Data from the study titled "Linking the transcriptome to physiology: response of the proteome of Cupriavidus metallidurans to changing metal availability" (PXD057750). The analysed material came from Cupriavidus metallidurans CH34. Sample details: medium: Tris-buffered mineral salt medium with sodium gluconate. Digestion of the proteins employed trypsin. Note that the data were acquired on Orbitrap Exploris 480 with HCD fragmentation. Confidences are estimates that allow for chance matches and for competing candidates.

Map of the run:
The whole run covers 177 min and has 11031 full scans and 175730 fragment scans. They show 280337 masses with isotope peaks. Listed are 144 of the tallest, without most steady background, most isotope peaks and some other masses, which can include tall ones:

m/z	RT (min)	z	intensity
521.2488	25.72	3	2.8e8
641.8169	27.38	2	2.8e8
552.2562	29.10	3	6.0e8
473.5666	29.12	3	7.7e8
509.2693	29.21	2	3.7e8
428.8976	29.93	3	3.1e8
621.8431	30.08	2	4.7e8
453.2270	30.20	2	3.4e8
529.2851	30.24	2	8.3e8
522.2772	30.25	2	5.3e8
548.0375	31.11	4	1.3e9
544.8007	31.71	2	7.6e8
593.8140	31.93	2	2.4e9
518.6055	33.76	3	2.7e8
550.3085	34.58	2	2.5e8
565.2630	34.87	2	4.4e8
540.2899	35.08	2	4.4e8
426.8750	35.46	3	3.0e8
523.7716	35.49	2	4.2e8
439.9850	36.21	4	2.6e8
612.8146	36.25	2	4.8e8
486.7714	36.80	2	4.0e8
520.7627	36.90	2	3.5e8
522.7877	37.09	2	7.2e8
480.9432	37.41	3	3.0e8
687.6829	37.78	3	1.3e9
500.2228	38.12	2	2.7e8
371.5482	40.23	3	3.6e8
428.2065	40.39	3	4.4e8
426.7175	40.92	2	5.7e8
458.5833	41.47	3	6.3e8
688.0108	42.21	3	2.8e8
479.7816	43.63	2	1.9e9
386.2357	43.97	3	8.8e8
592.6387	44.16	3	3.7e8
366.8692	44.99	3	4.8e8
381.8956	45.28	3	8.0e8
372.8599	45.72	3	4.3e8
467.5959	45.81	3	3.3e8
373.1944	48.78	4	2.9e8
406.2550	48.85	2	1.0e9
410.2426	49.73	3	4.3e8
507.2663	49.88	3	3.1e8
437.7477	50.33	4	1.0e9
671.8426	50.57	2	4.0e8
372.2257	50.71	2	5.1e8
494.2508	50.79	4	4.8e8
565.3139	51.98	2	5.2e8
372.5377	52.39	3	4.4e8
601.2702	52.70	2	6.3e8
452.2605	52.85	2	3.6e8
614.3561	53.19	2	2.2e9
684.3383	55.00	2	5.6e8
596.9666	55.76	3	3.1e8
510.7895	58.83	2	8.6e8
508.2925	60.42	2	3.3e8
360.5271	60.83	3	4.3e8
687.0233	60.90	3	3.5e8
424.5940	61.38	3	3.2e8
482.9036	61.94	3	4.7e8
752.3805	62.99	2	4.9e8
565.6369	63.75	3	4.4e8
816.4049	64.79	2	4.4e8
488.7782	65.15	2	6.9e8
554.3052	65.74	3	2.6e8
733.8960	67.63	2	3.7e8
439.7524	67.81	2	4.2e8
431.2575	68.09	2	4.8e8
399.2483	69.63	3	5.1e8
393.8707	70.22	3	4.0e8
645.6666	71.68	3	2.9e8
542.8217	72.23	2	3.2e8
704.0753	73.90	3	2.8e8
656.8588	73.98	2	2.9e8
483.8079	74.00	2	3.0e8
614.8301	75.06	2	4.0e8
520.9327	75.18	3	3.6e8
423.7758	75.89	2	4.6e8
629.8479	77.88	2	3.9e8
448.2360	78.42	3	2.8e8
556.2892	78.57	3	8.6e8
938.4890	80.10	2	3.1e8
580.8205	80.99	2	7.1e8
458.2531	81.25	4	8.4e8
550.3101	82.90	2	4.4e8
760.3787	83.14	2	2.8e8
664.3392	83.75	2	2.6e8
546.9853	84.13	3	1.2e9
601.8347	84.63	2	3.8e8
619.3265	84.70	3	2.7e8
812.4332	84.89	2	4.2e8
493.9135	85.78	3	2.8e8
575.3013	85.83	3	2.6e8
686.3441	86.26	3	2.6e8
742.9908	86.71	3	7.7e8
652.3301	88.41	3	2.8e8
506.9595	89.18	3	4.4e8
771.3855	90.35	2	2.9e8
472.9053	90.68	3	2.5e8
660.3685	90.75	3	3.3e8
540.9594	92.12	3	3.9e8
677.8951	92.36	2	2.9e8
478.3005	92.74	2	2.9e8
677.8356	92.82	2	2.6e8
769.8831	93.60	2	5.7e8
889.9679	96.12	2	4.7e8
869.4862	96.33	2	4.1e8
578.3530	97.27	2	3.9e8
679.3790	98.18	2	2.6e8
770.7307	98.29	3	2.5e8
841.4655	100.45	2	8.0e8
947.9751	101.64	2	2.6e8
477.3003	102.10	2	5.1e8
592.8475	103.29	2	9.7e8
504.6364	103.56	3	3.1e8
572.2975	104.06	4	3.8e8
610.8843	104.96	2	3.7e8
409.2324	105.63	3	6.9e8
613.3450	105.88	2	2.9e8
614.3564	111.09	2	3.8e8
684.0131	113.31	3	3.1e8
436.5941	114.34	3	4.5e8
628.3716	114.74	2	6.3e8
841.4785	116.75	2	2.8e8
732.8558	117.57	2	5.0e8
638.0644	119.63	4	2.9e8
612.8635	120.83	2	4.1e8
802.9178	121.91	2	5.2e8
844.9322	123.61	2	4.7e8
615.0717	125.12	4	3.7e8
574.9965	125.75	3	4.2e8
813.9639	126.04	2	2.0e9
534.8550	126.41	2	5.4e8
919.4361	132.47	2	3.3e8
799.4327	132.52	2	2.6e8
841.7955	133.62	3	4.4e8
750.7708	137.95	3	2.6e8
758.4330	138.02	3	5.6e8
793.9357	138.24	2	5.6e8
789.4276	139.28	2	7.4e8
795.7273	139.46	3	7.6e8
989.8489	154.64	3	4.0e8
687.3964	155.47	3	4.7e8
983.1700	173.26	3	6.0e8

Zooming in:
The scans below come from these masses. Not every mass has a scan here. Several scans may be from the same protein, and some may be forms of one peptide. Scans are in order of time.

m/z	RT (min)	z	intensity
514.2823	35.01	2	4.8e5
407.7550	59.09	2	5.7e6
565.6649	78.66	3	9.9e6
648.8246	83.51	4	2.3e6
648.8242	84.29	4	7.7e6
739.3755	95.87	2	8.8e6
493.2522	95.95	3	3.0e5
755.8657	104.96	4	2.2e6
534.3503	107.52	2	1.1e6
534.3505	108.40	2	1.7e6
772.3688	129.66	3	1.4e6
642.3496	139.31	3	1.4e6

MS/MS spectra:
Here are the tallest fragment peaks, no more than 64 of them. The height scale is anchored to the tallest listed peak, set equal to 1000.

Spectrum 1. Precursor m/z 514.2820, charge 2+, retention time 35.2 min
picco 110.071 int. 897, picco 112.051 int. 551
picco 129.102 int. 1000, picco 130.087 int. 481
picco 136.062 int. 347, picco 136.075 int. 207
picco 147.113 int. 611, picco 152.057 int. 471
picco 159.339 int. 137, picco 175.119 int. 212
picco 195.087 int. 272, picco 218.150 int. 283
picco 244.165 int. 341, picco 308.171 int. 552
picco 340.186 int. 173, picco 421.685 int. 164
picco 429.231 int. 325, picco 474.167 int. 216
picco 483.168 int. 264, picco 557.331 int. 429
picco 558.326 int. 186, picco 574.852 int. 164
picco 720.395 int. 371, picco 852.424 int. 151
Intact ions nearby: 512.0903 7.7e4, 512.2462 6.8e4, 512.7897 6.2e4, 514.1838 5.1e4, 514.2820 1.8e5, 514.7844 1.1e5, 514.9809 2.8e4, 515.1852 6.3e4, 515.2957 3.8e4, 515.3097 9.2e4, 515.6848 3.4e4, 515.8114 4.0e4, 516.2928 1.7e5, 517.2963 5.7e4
Fragment annotation:
mz,ion
147.11,y1 +K
218.15,y2 +A
557.33,y5 +PEL
720.40,y6 +Y
429.23,y7++ +H
308.17,b3 +LGH
129.10,y1-H2O
130.09,y1-NH3
195.09,internal GH
340.19,internal PEL
110.07,imm. H
136.08,imm. Y
Rank 1: LGHYPELAK (prob. 0.95)

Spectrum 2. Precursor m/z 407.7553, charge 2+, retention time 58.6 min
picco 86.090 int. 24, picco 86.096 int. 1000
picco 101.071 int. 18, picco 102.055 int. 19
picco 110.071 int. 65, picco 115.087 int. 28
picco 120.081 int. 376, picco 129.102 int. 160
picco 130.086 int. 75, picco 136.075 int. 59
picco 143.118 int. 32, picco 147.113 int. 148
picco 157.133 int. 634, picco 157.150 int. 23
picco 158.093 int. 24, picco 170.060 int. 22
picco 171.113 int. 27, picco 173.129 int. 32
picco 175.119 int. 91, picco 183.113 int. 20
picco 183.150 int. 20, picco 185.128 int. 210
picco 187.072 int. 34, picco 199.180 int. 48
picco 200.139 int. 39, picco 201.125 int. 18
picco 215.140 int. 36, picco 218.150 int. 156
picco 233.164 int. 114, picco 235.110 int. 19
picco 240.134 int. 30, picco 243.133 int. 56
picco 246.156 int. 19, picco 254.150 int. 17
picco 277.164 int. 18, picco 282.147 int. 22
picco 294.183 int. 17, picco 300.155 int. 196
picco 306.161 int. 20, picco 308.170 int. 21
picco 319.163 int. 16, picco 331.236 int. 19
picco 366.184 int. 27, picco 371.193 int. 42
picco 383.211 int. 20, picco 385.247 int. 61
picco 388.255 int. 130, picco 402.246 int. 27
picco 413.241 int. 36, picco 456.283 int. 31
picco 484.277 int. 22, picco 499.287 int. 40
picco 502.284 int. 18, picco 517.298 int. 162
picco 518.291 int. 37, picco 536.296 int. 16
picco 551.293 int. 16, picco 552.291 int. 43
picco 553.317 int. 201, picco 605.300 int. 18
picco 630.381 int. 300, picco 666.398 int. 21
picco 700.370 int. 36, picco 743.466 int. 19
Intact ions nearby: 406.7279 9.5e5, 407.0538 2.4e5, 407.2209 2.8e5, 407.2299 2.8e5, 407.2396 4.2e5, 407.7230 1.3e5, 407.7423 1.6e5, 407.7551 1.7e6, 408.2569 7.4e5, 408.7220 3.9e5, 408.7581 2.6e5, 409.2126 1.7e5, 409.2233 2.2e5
Fragment annotation:
mz,ion
147.11,y1 +K
218.15,y2 +A
331.24,y3 +L
388.26,y4 +G
517.30,y5 +E
630.38,y6 +L
743.47,y7 +L
185.13,b2 +AL
484.28,b5 +LEG
129.10,y1-H2O
130.09,y1-NH3
200.14,y2-H2O
201.13,y2-NH3
499.29,y5-H2O
157.13,a2
456.28,a5
143.12,internal GL-CO
171.11,internal GL
187.07,internal EG
215.14,internal LE-CO
243.13,internal LE
282.15,internal LEG-H2O
300.16,internal LEG
371.19,internal EGLA
413.24,internal LLEG
86.10,imm. L/I
102.06,imm. E
Rank 1: ALLEGLAK (prob. 0.99)

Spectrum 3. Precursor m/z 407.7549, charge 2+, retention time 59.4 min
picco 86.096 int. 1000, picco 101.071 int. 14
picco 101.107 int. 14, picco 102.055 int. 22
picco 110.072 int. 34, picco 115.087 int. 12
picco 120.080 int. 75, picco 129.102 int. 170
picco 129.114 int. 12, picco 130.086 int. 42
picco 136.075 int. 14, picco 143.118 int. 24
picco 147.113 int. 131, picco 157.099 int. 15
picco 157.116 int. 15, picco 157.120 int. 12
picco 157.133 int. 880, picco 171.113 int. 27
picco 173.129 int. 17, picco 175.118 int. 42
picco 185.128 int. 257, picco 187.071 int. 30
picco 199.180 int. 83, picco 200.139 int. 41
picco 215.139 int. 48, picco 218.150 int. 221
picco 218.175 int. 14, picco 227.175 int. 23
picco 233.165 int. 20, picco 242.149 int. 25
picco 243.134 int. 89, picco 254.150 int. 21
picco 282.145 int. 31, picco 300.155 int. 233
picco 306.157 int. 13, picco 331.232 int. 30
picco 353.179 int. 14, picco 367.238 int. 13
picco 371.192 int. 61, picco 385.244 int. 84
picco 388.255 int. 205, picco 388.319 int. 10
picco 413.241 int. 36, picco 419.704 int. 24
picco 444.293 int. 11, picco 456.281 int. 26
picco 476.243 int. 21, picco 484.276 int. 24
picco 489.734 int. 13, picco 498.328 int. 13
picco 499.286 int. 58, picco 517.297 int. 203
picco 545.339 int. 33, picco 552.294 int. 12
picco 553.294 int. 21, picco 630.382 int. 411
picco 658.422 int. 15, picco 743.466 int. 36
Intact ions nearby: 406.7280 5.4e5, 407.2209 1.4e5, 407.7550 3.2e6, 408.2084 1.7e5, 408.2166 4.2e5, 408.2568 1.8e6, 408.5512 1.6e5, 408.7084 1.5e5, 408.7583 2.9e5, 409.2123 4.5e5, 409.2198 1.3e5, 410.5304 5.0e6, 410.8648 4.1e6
The same precursor as scan 2. Recurring here: scan 2's b5, y1, y2, y3, y4, y5, y6 and y7.
Fragment annotation:
mz,ion
147.11,y1 +K
218.15,y2 +A
331.23,y3 +L
388.26,y4 +G
517.30,y5 +E
630.38,y6 +L
743.47,y7 +L
185.13,b2 +AL
484.28,b5 +LEG
129.10,y1-H2O
130.09,y1-NH3
200.14,y2-H2O
499.29,y5-H2O
157.13,a2
456.28,a5
143.12,internal GL-CO
171.11,internal GL
187.07,internal EG
199.18,internal LL-CO
215.14,internal LE-CO
227.18,internal LL
242.15,internal GLA
243.13,internal LE
282.15,internal LEG-H2O
300.16,internal LEG
371.19,internal EGLA
413.24,internal LLEG
86.10,imm. L/I
101.11,imm. K
102.06,imm. E
Rank 1: ALLEGLAK (prob. 0.99)

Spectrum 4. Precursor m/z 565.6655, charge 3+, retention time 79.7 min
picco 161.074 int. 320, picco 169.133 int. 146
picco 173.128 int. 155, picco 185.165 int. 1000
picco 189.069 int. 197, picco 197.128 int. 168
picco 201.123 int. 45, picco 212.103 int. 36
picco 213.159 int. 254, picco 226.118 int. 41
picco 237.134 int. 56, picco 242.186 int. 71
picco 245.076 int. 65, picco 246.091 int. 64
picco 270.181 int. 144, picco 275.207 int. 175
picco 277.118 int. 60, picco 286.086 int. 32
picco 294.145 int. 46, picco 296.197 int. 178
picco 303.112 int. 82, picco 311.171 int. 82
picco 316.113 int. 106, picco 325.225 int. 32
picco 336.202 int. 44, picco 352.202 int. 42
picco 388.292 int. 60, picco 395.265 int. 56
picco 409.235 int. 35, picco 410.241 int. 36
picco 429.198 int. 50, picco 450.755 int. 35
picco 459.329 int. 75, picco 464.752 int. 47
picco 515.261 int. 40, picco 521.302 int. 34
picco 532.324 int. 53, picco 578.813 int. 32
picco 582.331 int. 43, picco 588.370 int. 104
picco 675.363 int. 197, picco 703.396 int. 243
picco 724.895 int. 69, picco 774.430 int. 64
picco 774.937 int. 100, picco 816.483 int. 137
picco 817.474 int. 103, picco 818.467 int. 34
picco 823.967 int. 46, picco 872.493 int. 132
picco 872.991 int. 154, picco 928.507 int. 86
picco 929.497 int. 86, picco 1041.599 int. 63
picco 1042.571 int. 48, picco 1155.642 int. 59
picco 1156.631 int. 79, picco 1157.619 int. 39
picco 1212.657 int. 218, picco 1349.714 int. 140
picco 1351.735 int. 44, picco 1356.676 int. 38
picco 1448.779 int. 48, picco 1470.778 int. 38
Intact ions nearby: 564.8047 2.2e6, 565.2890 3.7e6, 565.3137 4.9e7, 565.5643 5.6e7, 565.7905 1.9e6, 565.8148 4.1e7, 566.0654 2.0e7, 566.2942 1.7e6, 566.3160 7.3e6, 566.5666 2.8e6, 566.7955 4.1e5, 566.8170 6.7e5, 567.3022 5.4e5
Fragment annotation:
mz,ion
532.32,y4
1156.63,y10
578.81,y10++
213.16,b2 +LV
774.94,b14++
201.12,y2-NH3
464.75,y8-H2O++
1042.57,y9-NH3
1351.74,y12-H2O
185.17,a2
311.17,internal VNP
Rank 1: LVLVNPIGLEDWKAK (prob. 0.25)

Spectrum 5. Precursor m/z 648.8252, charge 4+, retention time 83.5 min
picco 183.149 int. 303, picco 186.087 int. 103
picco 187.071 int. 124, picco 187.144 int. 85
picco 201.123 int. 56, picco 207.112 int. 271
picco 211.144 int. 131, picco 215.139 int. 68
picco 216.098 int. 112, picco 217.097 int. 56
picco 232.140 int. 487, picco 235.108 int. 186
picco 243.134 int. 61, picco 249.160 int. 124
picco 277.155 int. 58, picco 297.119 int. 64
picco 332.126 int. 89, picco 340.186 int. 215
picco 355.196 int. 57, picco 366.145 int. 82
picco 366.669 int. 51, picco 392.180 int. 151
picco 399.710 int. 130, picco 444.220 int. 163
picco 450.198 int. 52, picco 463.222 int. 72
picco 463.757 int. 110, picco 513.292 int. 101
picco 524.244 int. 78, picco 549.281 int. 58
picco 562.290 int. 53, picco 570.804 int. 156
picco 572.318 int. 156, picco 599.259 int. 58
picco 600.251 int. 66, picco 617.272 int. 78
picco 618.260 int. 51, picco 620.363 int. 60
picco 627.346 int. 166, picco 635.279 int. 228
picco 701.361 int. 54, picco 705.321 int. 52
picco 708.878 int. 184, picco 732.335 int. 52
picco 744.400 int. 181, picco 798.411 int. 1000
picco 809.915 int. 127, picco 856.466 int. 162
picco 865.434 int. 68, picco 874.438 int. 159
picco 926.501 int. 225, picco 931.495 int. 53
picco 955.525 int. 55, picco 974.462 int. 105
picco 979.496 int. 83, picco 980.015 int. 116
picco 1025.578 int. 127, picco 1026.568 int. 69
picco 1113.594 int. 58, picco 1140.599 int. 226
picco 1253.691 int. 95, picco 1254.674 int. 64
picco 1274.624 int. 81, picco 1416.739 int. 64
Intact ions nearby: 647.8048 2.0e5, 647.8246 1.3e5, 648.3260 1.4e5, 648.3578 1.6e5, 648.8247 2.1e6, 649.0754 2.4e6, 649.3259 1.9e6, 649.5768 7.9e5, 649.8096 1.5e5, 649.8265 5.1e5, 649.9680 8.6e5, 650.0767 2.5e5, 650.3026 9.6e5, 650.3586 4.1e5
Fragment annotation:
mz,ion
232.14,y2 +GR
444.22,y4 +PN[Deamidated]
572.32,y5 +K
701.36,y6 +E
798.41,y7 +P
399.71,y7++
926.50,y8 +K
463.76,y8++
1025.58,y9 +V
513.29,y9++
1140.60,y10 +D
570.80,y10++
1253.69,y11 +I
627.35,y11++
1416.74,y12 +Y
708.88,y12++
744.40,y13++ +A
809.92,y14++ +M
874.44,y15++ +E
979.50,y17++ +PL
235.11,b2 +FS
450.20,b4 +SQ
635.28,b6 +GQ
732.34,b7 +P
974.46,b9 +LE
562.29,y10-NH3++
865.43,y15-H2O++
217.10,b2-H2O
617.27,b6-H2O
618.26,b6-NH3
207.11,a2
183.15,internal PL-CO
186.09,internal QG
211.14,internal PL
215.14,internal LE-CO
216.10,internal SQ
243.13,internal LE
249.16,internal YI-CO
277.16,internal YI
332.13,internal EMA
340.19,internal PLE
355.20,internal KPE
366.15,internal MAY
392.18,internal YID
463.22,internal AYID
Rank 1: FSSQGQPLEMAYIDVKPEKPN[Deamidated]GR (prob. 0.99)

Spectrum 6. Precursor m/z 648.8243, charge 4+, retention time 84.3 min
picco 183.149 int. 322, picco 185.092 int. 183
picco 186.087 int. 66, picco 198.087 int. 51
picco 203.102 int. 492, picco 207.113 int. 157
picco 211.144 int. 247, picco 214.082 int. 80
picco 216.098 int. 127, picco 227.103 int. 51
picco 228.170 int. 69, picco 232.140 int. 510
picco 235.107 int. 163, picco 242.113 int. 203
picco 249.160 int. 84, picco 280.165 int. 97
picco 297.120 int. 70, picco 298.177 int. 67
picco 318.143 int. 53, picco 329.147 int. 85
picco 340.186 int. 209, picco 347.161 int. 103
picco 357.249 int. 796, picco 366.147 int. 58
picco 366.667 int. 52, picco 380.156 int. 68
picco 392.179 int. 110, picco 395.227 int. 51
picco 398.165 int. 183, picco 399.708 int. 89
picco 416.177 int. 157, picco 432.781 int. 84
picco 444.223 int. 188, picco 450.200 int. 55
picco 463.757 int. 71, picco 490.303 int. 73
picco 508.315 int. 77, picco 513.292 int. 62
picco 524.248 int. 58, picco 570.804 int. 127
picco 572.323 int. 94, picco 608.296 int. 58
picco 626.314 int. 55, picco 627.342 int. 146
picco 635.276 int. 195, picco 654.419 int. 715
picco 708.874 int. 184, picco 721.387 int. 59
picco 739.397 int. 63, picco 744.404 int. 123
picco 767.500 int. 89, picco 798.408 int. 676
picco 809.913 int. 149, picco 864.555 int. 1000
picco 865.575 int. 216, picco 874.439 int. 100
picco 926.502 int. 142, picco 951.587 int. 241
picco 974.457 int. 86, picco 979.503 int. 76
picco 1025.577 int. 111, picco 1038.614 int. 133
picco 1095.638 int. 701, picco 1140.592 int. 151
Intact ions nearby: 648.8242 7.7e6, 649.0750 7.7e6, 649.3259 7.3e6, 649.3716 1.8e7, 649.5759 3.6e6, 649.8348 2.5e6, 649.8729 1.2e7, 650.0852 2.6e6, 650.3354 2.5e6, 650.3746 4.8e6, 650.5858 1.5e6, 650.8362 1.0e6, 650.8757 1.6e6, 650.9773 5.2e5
The same precursor as scan 5. The peaks in common include scan 5's y10, y10++, y11++, y12++, y13++, y14++, y15++ and y17++.
Fragment annotation:
mz,ion
232.14,y2 +GR
347.16,y3 +N[Deamidated]
444.22,y4 +P
572.32,y5 +K
798.41,y7 +PE
399.71,y7++
926.50,y8 +K
463.76,y8++
1025.58,y9 +V
513.29,y9++
1140.59,y10 +D
570.80,y10++
627.34,y11++ +I
708.87,y12++ +Y
744.40,y13++ +A
809.91,y14++ +M
874.44,y15++ +E
979.50,y17++ +PL
235.11,b2 +FS
450.20,b4 +SQ
635.28,b6 +GQ
974.46,b9 +PLE
207.11,a2
340.19,internal PLE
366.15,internal MAY
392.18,internal YID
Rank 1: FSSQGQPLEMAYIDVKPEKPN[Deamidated]GR (prob. 0.99)

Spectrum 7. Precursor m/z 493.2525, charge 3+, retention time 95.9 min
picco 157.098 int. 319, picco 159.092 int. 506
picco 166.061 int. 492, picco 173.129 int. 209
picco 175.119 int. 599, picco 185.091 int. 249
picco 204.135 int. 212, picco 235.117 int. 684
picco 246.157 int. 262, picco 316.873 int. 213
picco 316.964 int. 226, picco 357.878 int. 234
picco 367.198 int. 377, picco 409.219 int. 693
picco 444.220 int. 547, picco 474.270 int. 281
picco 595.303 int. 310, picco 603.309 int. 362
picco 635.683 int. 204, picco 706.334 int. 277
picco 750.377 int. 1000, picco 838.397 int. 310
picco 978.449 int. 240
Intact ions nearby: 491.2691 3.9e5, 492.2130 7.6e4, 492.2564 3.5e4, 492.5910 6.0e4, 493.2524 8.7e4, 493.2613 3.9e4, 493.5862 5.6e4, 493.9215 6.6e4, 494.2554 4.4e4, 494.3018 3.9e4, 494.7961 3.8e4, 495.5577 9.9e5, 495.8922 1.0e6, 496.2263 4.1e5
Fragment annotation:
mz,ion
175.12,y1 +R
246.16,y2 +A
409.22,y3 +Y
595.30,y4 +W
838.40,y6 +DQ
157.10,b2 +GV
706.33,y5-NH3
159.09,imm. W
Rank 1: GVPSLSVDQWYAR (prob. 0.98)

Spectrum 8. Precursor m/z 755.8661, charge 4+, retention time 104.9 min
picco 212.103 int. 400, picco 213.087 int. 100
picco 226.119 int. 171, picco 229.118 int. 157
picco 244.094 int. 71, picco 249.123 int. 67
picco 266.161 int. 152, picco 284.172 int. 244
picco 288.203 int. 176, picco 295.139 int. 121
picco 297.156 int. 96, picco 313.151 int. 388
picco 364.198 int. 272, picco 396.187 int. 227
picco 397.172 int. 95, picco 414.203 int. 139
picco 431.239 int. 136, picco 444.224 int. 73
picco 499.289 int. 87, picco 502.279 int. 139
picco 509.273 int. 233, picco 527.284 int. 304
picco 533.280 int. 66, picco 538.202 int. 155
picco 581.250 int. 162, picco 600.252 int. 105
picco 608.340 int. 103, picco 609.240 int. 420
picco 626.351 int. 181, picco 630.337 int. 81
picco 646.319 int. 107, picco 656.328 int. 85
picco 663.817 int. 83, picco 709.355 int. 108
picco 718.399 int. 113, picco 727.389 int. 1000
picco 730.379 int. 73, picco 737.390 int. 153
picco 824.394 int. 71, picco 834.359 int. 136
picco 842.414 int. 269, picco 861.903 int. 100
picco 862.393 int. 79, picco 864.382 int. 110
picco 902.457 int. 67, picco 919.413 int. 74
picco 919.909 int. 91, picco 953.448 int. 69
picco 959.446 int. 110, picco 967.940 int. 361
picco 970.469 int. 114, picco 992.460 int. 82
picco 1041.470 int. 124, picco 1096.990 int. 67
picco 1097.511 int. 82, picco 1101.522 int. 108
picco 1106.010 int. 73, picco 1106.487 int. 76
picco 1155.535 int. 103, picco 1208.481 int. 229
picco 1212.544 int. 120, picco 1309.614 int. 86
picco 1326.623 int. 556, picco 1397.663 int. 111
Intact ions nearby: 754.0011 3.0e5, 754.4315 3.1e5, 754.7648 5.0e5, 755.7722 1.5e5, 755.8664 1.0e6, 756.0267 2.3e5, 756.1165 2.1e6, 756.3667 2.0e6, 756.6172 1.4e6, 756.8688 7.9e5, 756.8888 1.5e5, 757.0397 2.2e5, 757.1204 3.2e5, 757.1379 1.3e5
Fragment annotation:
mz,ion
284.17,y2 +HK
431.24,y3 +F
502.28,y4 +A
630.34,y5 +Q
727.39,y6 +P
364.20,y6++
842.41,y7 +D
970.47,y8 +Q
1101.52,y9 +M
1326.62,y11 +PQ
663.82,y11++
1397.66,y12 +A
861.90,y15++ +MGH
919.41,y16++ +D
967.94,y17++ +P
1041.47,y18++ +F
1106.01,y19++ +E
1155.54,y20++ +V
266.16,y2-H2O
824.39,y7-H2O
953.45,y8-NH3
1212.54,y10-NH3
1309.61,y11-NH3
1096.99,y19-H2O++
212.10,internal PN
213.09,internal PD
226.12,internal PQ
229.12,internal VE
244.09,internal QD
295.14,internal PNT-H2O
297.16,internal APQ
313.15,internal PNT
444.22,internal PQAF
527.28,internal PNTTL
626.35,internal PNTTLV
919.91,y16++ 13C
Rank 1: AIPNTTLVEFPDMGHAPQMQDPQAFHK (prob. 0.99)

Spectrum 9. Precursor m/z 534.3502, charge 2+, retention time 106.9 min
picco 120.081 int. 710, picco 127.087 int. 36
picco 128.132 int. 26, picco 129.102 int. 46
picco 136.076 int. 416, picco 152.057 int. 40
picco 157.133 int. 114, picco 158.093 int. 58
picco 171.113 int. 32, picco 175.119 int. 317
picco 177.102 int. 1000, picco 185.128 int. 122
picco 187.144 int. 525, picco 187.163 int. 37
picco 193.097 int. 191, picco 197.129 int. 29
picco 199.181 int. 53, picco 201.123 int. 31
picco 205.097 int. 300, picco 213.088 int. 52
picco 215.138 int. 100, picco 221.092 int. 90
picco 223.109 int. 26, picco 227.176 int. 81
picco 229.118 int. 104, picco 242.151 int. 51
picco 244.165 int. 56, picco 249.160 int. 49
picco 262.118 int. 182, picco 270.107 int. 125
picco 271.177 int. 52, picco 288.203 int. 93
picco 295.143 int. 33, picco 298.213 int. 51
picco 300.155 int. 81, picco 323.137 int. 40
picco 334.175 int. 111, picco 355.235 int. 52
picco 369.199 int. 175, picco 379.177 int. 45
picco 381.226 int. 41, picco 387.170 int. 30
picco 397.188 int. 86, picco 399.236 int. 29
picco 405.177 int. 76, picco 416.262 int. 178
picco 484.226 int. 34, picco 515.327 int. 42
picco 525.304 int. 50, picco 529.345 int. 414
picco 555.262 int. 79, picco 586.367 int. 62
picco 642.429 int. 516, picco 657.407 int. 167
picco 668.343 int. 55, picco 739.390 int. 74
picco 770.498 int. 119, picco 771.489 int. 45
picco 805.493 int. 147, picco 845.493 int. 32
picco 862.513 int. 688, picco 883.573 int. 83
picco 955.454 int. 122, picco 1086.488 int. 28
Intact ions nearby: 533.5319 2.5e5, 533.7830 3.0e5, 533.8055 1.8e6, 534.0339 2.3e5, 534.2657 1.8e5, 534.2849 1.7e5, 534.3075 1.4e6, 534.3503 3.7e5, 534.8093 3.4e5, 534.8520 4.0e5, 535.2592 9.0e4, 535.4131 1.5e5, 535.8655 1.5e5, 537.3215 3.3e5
Fragment annotation:
mz,ion
175.12,y1 +R
288.20,y2 +L
515.33,y5 +GLG
586.37,y6 +A
657.41,y7 +A
883.57,y9 +IL
185.13,b2 +AI
298.21,b3 +I
158.09,y1-NH3
271.18,y2-NH3
157.13,a2
Rank 1: AIILAAGLGLR (prob. 0.90)
Probably co-isolated: GFGYLLQIR (2+), giving b2 205.10, b3 262.12, y3 416.26, y4 529.35, y5 642.43, y6 805.49, y7 862.51

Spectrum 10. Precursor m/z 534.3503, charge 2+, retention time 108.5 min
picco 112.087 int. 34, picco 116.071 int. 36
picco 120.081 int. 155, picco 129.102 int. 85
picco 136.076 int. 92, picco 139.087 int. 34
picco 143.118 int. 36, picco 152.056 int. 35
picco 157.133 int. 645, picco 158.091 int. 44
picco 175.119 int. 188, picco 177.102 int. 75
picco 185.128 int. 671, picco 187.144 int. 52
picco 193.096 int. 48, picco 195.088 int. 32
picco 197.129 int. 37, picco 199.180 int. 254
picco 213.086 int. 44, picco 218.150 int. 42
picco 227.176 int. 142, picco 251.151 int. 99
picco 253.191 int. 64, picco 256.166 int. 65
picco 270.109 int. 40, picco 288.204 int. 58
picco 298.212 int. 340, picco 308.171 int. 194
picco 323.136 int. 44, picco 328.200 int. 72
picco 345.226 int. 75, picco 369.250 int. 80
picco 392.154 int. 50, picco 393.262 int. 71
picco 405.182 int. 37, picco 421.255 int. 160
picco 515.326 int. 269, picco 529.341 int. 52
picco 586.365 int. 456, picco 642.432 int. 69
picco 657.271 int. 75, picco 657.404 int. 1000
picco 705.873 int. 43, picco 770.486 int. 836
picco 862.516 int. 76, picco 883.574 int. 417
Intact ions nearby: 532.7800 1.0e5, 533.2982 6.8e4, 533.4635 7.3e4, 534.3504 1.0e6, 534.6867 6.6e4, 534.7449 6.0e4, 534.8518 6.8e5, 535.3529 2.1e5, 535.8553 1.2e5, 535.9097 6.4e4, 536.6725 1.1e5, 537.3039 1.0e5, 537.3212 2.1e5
The same precursor as scan 9, but 2 min later. Recurring here: that scan's b2, b3, y1, y2, y5, y6, y7 and y9.
Fragment annotation:
mz,ion
175.12,y1 +R
288.20,y2 +L
345.23,y3 +G
515.33,y5 +GL
586.37,y6 +A
657.40,y7 +A
770.49,y8 +L
883.57,y9 +I
185.13,b2 +AI
298.21,b3 +I
158.09,y1-NH3
328.20,y3-NH3
157.13,a2
199.18,internal II-CO
227.18,internal II
256.17,internal LAA
369.25,internal ILAA
112.09,imm. R-NH3
Rank 1: AIILAAGLGLR (prob. 0.99)

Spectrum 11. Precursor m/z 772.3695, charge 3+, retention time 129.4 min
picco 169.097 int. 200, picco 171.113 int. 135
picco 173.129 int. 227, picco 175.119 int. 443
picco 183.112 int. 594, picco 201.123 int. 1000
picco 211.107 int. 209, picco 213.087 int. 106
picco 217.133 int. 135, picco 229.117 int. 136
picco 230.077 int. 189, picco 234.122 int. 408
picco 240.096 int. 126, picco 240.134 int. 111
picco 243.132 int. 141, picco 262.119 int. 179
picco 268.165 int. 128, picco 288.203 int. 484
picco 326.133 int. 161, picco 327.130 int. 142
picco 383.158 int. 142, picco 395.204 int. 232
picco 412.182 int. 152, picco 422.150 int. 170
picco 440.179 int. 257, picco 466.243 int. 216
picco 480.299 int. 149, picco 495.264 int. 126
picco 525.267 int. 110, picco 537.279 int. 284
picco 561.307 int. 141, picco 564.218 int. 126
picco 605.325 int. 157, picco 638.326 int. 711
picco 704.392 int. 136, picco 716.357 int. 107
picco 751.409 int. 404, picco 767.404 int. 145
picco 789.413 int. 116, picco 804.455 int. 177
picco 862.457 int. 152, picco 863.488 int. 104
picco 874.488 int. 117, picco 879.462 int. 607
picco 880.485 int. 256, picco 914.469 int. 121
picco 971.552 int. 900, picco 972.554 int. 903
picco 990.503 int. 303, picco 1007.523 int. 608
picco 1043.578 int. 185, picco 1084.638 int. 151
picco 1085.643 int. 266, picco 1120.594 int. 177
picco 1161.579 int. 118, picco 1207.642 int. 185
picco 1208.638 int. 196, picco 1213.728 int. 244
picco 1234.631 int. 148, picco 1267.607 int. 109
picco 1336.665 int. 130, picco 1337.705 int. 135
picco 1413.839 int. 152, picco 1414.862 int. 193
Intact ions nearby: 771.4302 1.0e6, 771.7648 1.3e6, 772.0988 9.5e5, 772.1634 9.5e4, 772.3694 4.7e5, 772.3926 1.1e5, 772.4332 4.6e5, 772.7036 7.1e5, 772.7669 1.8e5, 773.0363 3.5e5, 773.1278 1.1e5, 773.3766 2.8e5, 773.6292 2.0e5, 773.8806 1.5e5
Fragment annotation:
mz,ion
175.12,y1 +R
395.20,y3 +GY
466.24,y4 +A
537.28,y5 +A
638.33,y6 +T
751.41,y7 +L
879.46,y8 +Q
1007.52,y9 +Q
1120.59,y10 +I
1207.64,y11 +S
1336.67,y12 +E
262.12,b2 +NF
422.15,b3 +C[Carbamidomethyl]
564.22,b5 +AA
990.50,y9-NH3
495.26,y9-H2O++
234.12,a2
1208.64,y11 13C
Rank 1: NFC[Carbamidomethyl]AATWQESIQQLTAAGYR (prob. 0.99)
Probably co-isolated: EVDGGLETVSIKLPAVVTTDLR (3+), giving b2 229.12, y2 288.20, y5 605.33, y6 704.39, y9 971.55, y10 1084.64

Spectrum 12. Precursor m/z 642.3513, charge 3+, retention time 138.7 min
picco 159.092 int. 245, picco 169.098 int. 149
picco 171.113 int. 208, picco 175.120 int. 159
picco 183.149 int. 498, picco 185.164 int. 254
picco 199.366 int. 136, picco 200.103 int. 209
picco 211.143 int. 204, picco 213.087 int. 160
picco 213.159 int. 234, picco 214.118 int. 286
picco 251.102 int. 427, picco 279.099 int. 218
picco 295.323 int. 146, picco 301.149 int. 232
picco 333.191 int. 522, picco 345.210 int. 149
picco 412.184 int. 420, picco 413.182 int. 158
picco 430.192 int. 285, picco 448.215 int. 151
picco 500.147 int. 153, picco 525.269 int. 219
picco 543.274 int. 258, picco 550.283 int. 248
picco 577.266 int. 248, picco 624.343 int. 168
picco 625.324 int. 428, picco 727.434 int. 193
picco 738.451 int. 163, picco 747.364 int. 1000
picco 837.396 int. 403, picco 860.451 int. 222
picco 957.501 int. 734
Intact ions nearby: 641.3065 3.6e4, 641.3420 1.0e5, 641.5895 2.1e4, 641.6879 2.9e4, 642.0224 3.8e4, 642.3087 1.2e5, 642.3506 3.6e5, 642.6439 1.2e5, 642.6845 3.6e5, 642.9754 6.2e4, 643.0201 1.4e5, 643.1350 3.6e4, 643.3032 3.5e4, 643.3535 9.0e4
Fragment annotation:
mz,ion
333.19,y2 +WK
448.22,y3 +D
577.27,y4 +E
747.36,y6 +GL
860.45,y7 +I
957.50,y8 +P
430.19,b4
543.27,b5 +L
213.09,b2-H2O
412.18,b4-H2O
525.27,b5-H2O
625.32,b6-NH3
171.11,internal IG
183.15,internal PI-CO
185.16,internal LV-CO
200.10,internal AQ
211.14,internal PI
213.16,internal LV
214.12,internal VN
301.15,internal TAQ
159.09,imm. W
Rank 1: ETAQLVLVNPIGLEDWK (prob. 0.99)

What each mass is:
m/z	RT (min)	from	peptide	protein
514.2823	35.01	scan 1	LGHYPELAK	Alpha/beta hydrolase putative prolyl aminopeptidase (Q1LCK0)
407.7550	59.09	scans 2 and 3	ALLEGLAK	Alpha/beta hydrolase putative prolyl aminopeptidase (Q1LCK0)
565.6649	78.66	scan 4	LVLVNPIGLEDWKAK (only a guess)	Alpha/beta hydrolase putative prolyl aminopeptidase (Q1LCK0), if the peptide is right
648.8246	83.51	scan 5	FSSQGQPLEMAYIDVKPEKPN[Deamidated]GR	Alpha/beta hydrolase putative prolyl aminopeptidase (Q1LCK0)
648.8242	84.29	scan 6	FSSQGQPLEMAYIDVKPEKPN[Deamidated]GR	Alpha/beta hydrolase putative prolyl aminopeptidase (Q1LCK0)
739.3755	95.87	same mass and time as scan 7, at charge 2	GVPSLSVDQWYAR	Alpha/beta hydrolase putative prolyl aminopeptidase (Q1LCK0)
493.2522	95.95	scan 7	GVPSLSVDQWYAR	Alpha/beta hydrolase putative prolyl aminopeptidase (Q1LCK0)
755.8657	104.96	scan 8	AIPNTTLVEFPDMGHAPQMQDPQAFHK	Alpha/beta hydrolase putative prolyl aminopeptidase (Q1LCK0)
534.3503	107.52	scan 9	AIILAAGLGLR	ADP-glucose pyrophosphorylase (Q1LME0)
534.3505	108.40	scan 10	AIILAAGLGLR	ADP-glucose pyrophosphorylase (Q1LME0)
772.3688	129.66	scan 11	NFC[Carbamidomethyl]AATWQESIQQLTAAGYR	Alpha/beta hydrolase putative prolyl aminopeptidase (Q1LCK0)
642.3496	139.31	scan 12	ETAQLVLVNPIGLEDWK	Alpha/beta hydrolase putative prolyl aminopeptidase (Q1LCK0)

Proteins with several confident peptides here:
- Scans 1, 2, 3, 5, 6, 7, 8, 11 and 12: 7 peptides of Alpha/beta hydrolase putative prolyl aminopeptidase (Rmet_5267, Q1LCK0). These scans cover residues 52-74, 83-102, 165-181, 184-196, 293-301 and 306-340 of its 344 residues. Scan 4 may belong here too.